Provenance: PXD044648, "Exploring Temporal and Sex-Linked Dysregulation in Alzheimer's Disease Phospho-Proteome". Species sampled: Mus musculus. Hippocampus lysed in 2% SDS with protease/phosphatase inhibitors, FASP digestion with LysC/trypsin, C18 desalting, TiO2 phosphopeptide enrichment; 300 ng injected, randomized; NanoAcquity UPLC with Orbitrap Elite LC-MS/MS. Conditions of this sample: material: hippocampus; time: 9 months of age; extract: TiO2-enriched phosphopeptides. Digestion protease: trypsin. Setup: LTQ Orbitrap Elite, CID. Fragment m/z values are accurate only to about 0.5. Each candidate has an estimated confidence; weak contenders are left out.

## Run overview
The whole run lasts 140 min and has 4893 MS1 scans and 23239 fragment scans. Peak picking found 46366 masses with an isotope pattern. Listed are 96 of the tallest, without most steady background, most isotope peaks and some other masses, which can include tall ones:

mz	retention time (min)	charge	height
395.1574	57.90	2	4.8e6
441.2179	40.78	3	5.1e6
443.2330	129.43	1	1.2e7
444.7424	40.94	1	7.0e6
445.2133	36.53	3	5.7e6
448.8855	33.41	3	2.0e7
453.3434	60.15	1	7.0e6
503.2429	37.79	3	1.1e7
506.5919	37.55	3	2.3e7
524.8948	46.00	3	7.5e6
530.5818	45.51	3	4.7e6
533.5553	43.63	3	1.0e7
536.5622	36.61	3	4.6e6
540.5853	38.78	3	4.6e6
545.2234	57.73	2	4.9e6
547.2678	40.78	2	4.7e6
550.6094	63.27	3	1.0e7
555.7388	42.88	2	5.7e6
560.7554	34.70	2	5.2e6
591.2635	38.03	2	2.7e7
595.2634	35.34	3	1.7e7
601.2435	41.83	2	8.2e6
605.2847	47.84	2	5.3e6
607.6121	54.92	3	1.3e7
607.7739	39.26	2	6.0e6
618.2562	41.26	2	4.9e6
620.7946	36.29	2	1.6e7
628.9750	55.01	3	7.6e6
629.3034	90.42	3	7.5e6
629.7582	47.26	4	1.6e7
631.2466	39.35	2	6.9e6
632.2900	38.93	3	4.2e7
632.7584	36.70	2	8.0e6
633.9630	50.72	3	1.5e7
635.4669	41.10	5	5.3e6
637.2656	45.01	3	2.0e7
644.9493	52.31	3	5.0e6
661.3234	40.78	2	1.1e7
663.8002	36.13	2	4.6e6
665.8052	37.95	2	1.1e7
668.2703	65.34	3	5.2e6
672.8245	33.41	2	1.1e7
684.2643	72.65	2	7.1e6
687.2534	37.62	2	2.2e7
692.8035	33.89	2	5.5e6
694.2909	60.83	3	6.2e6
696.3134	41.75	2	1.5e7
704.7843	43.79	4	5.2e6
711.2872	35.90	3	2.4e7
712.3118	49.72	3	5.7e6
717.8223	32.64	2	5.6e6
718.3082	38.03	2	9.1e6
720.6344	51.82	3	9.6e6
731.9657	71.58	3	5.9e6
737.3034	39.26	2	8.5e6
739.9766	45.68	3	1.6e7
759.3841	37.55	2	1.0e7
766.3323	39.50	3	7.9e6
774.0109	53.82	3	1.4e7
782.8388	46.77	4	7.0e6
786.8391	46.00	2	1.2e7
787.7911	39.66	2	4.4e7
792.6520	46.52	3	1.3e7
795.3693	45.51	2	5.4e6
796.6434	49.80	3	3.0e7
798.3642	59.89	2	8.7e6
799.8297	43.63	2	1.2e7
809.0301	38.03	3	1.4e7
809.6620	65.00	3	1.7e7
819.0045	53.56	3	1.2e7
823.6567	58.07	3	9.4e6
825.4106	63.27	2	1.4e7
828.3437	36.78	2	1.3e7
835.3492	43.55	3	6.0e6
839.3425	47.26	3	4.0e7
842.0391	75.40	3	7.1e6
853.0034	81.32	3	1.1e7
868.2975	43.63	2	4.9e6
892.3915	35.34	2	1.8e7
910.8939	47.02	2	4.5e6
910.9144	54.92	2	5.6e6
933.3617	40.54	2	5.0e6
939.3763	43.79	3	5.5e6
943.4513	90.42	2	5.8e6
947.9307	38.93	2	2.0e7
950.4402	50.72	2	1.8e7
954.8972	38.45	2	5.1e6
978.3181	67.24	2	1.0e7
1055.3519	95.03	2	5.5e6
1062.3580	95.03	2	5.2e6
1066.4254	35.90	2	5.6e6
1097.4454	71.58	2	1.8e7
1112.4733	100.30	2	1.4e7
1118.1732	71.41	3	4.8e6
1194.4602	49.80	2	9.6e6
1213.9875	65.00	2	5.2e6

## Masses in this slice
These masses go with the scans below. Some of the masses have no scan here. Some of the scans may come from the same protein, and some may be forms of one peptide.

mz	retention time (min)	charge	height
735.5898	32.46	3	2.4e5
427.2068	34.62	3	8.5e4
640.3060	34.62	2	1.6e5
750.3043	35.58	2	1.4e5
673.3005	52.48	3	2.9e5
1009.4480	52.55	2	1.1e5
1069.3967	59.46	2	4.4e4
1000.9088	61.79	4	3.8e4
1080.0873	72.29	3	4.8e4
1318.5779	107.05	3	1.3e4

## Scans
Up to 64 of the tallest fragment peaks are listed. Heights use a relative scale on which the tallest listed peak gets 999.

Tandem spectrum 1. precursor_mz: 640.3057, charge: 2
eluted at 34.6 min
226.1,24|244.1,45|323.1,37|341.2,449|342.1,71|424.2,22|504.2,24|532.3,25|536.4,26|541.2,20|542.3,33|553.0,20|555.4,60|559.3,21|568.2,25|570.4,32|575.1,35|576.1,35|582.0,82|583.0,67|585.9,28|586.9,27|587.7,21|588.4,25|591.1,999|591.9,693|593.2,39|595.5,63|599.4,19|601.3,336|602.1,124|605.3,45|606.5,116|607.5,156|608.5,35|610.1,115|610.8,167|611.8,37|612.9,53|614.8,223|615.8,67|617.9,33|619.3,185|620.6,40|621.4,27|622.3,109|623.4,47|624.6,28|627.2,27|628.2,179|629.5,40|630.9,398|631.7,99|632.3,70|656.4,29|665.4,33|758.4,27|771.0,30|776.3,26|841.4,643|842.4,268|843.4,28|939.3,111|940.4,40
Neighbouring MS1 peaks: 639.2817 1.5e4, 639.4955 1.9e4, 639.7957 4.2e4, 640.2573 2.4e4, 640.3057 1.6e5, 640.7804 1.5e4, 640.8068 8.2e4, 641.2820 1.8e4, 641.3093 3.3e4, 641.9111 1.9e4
Labelled peaks: 244.1 [y_2] | 341.2 [y_3] | 424.2 [y_4-H3PO4] | 504.2 [y_4-H2O] | 591.1 [precursor-H3PO4++] | 629.5 [b_6] | 630.9 [precursor-H2O++] | 758.4 [b_7] | 841.4 [b_8-H3PO4] | 842.4 [b_8-H3PO4 isotope] | 939.3 [b_8] | 940.4 [b_8 isotope]
First choice: AVNSTRET(+79.97)PPK [fairly high]
From: Heterochromatin protein 1-binding protein 3 (Hp1bp3, Q3TEA8)

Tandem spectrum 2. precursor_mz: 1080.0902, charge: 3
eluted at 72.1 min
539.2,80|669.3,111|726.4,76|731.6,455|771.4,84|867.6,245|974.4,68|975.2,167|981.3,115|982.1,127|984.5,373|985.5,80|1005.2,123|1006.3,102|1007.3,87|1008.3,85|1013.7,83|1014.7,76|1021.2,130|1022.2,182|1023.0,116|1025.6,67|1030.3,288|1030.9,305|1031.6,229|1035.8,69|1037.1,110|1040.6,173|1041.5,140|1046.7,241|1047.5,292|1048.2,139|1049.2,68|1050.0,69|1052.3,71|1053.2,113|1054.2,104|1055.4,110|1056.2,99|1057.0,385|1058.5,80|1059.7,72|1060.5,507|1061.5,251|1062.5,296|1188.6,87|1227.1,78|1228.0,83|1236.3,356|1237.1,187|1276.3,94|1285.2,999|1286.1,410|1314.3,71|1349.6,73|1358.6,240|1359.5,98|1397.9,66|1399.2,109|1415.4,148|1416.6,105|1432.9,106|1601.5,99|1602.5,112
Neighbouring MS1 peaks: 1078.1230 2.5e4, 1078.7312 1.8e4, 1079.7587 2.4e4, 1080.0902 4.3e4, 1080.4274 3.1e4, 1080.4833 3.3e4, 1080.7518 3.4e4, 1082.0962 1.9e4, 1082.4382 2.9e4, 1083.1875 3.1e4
Labelled peaks: 669.3 [b_5] | 1022.2 [b_18++] | 1047.5 [precursor-H3PO4+++] | 1236.3 [y_22++ or y_23-H3PO4++] | 1285.2 [y_23++] | 1349.6 [y_24-H2O++] | 1358.6 [y_24++] | 1432.9 [b_25++]
First choice: MNEFFPVDDNNEGTDADMKEDS(+79.97)EGPEPK via the M+1 peak [low]; alternatively MNEFFPVDDNNEGT(+79.97)DADMKEDSEGPEPK via the M+1 peak [very low]
Localization is not certain.
From: ADP-ribose glycohydrolase MACROD2 (Macrod2, Q3UYG8), if the peptide is right

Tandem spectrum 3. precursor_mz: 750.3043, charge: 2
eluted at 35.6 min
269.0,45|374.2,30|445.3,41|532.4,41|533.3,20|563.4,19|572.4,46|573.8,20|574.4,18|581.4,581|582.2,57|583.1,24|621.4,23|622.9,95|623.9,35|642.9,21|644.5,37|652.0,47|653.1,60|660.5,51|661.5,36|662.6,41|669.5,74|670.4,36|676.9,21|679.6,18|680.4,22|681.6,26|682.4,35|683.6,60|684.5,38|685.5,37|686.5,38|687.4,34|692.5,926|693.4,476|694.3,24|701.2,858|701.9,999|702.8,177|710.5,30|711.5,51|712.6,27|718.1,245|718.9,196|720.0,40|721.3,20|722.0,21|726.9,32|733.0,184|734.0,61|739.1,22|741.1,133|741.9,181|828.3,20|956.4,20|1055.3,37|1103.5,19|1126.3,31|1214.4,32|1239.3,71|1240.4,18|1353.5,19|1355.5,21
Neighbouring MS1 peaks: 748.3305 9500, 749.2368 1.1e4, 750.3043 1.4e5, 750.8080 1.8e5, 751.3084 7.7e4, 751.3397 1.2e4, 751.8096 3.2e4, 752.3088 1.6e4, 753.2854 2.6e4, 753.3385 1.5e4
Labelled peaks: 269.0 [b_2] | 374.2 [y_3] | 445.3 [y_4] | 701.2 [precursor-H3PO4++] | 741.1 [precursor-H2O++] | 828.3 [b_7-H3PO4] | 1055.3 [b_8] | 1126.3 [b_9] | 1214.4 [y_10-NH3] | 1239.3 [b_10] | 1240.4 [b_10 isotope] | 1353.5 [b_11]
First choice: HMQM(+15.99)S(+79.97)SQEALNK [medium]; alternatively HMQM(+15.99)SS(+79.97)QEALNK [very low]
Localization is not certain.
From: Voltage-dependent R-type calcium channel subunit alpha-1E (Cacna1e, Q61290)

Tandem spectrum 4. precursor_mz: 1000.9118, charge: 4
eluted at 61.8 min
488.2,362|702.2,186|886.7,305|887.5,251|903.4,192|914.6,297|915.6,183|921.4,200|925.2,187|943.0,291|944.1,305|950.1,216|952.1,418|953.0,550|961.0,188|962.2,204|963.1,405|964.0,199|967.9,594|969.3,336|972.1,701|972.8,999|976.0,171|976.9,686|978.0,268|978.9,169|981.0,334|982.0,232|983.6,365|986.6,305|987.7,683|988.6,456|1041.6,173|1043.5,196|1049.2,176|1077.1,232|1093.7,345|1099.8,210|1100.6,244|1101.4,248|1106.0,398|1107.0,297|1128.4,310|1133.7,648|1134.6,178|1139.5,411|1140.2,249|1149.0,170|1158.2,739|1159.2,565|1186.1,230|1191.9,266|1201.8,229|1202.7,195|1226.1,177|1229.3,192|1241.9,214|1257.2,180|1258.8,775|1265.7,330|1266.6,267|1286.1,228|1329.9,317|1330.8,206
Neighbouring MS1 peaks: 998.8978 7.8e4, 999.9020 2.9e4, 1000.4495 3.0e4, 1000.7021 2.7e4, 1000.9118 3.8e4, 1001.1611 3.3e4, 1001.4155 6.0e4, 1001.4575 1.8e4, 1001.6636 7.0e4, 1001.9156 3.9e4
Labelled peaks: 488.2 [y_4] | 702.2 [b_6] | 914.6 [y_8] | 915.6 [y_8 isotope] | 944.1 [y_17++] | 950.1 [b_16++] | 976.9 [precursor-H3PO4++++] | 1043.5 [y_9] | 1049.2 [b_18-H2O++ or b_28+++] | 1093.7 [b_19++] | 1100.6 [y_29+++] | 1149.0 [b_20-H2O++] | 1158.2 [b_20++] | 1201.8 [b_21++] | 1229.3 [y_11] | 1265.7 [b_22++] | 1329.9 [b_23++]
First choice: KDEESIPMETEETHLEDTAESQQNGEEGTST(+79.97)PEDK [low]; alternatively KDEESIPMETEETHLEDTAESQQNGEEGTS(+79.97)TPEDK [very low]; alternatively KDEESIPMETEETHLEDTAESQQNGEEGT(+79.97)STPEDK [very low]
Localization is not certain.
From: SWI/SNF-related matrix-associated actin-dependent regulator of chromatin subfamily E member 1 (Smarce1, O54941)

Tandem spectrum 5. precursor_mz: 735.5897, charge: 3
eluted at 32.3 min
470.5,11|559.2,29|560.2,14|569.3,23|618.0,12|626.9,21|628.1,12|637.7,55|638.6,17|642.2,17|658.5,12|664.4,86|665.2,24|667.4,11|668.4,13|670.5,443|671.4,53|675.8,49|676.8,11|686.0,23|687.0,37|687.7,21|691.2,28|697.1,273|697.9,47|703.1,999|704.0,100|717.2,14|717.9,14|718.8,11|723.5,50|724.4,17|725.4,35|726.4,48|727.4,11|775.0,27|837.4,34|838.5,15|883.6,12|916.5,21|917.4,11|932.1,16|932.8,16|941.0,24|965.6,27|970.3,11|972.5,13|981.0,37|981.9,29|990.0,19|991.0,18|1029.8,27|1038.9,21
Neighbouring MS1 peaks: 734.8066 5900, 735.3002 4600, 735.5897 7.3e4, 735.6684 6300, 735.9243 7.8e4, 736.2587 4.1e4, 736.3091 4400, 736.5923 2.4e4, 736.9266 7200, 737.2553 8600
Labelled peaks: 559.2 [y_5] | 560.2 [y_5 isotope] | 569.3 [b_10-H3PO4++] | 626.9 [b_11-H3PO4++] | 675.8 [b_11++] | 691.2 [b_12-H3PO4++] | 703.1 [precursor-H3PO4+++] | 726.4 [y_6] | 727.4 [y_6 isotope] | 916.5 [b_16-H3PO4++] | 965.6 [b_16++] | 981.0 [b_17-H3PO4++] | 1038.9 [y_17++]
First choice: KPESSKDS(+79.97)S(+79.97)EDES(+79.97)GPEEK [very low]; alternatively KPES(+79.97)S(+79.97)KDSSEDES(+79.97)GPEEK [very low]; alternatively KPES(+79.97)SKDS(+79.97)SEDES(+79.97)GPEEK [very low]; alternatively KPES(+79.97)SKDSS(+79.97)EDES(+79.97)GPEEK [very low]
Localization is not certain.
From: ADP-ribose glycohydrolase MACROD2 (Macrod2, Q3UYG8), if the peptide is right

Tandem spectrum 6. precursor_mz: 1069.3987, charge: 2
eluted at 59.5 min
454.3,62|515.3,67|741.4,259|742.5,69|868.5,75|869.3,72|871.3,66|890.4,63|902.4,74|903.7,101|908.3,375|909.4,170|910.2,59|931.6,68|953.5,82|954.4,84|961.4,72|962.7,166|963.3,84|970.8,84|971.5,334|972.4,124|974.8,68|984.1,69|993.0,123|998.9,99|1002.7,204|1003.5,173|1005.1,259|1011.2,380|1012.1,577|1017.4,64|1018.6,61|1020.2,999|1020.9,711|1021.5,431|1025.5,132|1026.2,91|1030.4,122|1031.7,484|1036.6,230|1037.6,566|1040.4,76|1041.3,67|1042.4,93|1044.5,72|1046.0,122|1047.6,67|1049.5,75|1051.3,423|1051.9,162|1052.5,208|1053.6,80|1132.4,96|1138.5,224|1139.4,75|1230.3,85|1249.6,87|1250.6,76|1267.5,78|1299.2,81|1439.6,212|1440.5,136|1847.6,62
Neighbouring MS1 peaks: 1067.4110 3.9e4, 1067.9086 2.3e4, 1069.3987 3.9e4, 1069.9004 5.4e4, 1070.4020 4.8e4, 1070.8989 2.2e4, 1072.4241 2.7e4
Labelled peaks: 515.3 [y_4] | 741.4 [y_6] | 742.5 [y_6 isotope] | 871.3 [b_8] | 890.4 [y_7-H2O] | 902.4 [b_9-H3PO4] | 903.7 [y_15++] | 908.3 [y_7] | 909.4 [y_7 isotope] | 961.4 [y_16++] | 1005.1 [y_17++] | 1020.2 [precursor-H3PO4++] | 1040.4 [y_9-H3PO4] | 1132.4 [b_11-H3PO4] | 1138.5 [y_9] | 1139.4 [y_9 isotope] | 1230.3 [b_11] | 1249.6 [y_10-H2O] | 1250.6 [y_10-H2O isotope] | 1267.5 [y_10] | 1439.6 [y_12] | 1440.5 [y_12 isotope] | 1847.6 [b_16-NH3]
First choice: ESDS(+79.97)AEGDETES(+79.97)PEQLVR [fairly high]; alternatively ES(+79.97)DSAEGDETES(+79.97)PEQLVR [very low]
Localization is not certain.
From: DENN domain-containing protein 1A (Dennd1a, Q8K382)

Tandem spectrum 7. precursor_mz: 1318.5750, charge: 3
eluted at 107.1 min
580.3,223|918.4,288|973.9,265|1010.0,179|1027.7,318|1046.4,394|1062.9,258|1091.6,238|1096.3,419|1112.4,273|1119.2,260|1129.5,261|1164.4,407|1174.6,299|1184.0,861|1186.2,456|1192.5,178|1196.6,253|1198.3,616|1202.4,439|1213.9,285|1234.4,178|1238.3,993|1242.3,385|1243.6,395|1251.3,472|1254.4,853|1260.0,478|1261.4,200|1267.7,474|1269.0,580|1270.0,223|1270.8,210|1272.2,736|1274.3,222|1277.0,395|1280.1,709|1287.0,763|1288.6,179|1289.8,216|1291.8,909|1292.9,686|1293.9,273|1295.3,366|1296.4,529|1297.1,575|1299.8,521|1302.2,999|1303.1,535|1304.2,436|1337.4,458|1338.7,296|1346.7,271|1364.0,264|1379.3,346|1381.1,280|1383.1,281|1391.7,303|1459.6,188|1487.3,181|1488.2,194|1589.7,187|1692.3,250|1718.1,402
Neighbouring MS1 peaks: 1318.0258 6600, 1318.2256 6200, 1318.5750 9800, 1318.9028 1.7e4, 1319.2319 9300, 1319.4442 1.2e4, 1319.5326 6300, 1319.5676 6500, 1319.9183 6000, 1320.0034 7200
Labelled peaks: 918.4 [y_8] | 1046.4 [y_10] | 1096.3 [b_22-H3PO4++] | 1174.6 [y_11] | 1202.4 [b_23++] | 1337.4 [y_12] | 1381.1 [b_26-H2O++] | 1391.7 [y_26++] | 1459.6 [a_14] | 1487.3 [b_14] | 1488.2 [b_14 isotope] | 1718.1 [b_33++]
First choice: GGSS(+79.97)DLSDEDEDAEDSSANIITDLVYQGASLQAQTDR via the M+1 peak [very low]; alternatively GGS(+79.97)SDLSDEDEDAEDSSANIITDLVYQGASLQAQTDR via the M+1 peak [very low]; alternatively GGSSDLS(+79.97)DEDEDAEDSSANIITDLVYQGASLQAQTDR via the M+1 peak [very low]; alternatively GGSSDLSDEDEDAEDS(+79.97)SAN(+0.98)IITDLVYQGASLQAQTDR [very low]
From: Neurogenic locus notch homolog protein 2 (Notch2, O35516), if the peptide is right

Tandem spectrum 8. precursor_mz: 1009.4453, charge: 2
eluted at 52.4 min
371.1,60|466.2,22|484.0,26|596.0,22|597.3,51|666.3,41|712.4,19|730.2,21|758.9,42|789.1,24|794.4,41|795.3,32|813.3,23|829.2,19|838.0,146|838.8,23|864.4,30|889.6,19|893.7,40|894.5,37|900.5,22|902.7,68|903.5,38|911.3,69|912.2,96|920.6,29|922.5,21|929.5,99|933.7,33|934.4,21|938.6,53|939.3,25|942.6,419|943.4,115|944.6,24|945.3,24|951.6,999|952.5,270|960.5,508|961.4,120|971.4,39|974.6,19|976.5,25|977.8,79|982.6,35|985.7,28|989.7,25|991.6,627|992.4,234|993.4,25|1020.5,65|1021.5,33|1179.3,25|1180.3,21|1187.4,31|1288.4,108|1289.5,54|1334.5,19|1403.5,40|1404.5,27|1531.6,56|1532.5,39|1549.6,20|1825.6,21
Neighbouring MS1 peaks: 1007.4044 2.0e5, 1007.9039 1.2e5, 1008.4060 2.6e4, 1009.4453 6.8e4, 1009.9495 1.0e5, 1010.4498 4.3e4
Labelled peaks: 371.1 [y_3] | 596.0 [y_10-H3PO4++] | 597.3 [b_6-H2O] | 666.3 [y_5] | 712.4 [b_7-H2O] | 730.2 [b_7] | 758.9 [y_12++] | 794.4 [y_13++] | 813.3 [b_8-H2O] | 838.0 [y_14++] | 900.5 [b_9-H3PO4] | 922.5 [y_8-H3PO4] | 960.5 [precursor-H3PO4++] | 1020.5 [y_8] | 1021.5 [y_8 isotope] | 1187.4 [y_9] | 1288.4 [y_10] | 1289.5 [y_10 isotope] | 1334.5 [b_12-H2O] | 1403.5 [y_11] | 1404.5 [y_11 isotope] | 1549.6 [b_14-H3PO4] | 1825.6 [b_16-H2O]
First choice: ETISAIDTS(+79.97)PKENT(+79.97)PVR [fairly high]; alternatively ETISAIDT(+79.97)SPKENT(+79.97)PVR [very low]
Localization is not certain.
From: Protein shisa-6 (Shisa6, Q3UH99)

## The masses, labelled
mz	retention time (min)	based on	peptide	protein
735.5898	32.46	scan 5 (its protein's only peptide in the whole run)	KPESSKDS(+79.97)S(+79.97)EDES(+79.97)GPEEK (only a guess)	Macrod2, if the peptide is right (rests on one peptide)
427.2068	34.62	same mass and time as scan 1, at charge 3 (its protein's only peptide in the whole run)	AVNSTRET(+79.97)PPK	Hp1bp3 (rests on one peptide)
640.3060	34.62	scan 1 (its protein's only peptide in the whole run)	AVNSTRET(+79.97)PPK	Hp1bp3 (rests on one peptide)
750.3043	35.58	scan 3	HMQM(+15.99)S(+79.97)SQEALNK (site uncertain)	Cacna1e
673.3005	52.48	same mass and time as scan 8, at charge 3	ETISAIDTS(+79.97)PKENT(+79.97)PVR (site uncertain)	Shisa6
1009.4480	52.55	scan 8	ETISAIDTS(+79.97)PKENT(+79.97)PVR (site uncertain)	Shisa6
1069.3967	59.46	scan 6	ESDS(+79.97)AEGDETES(+79.97)PEQLVR (site uncertain)	Dennd1a
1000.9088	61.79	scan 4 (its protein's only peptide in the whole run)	KDEESIPMETEETHLEDTAESQQNGEEGTST(+79.97)PEDK (site uncertain)	Smarce1 (rests on one peptide)
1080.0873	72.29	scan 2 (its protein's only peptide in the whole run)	MNEFFPVDDNNEGTDADMKEDS(+79.97)EGPEPK via the M+1 peak (only a guess)	Macrod2, if the peptide is right (rests on one peptide)
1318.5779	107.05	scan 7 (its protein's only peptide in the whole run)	GGSS(+79.97)DLSDEDEDAEDSSANIITDLVYQGASLQAQTDR via the M+1 peak (only a guess)	Notch2, if the peptide is right (rests on one peptide)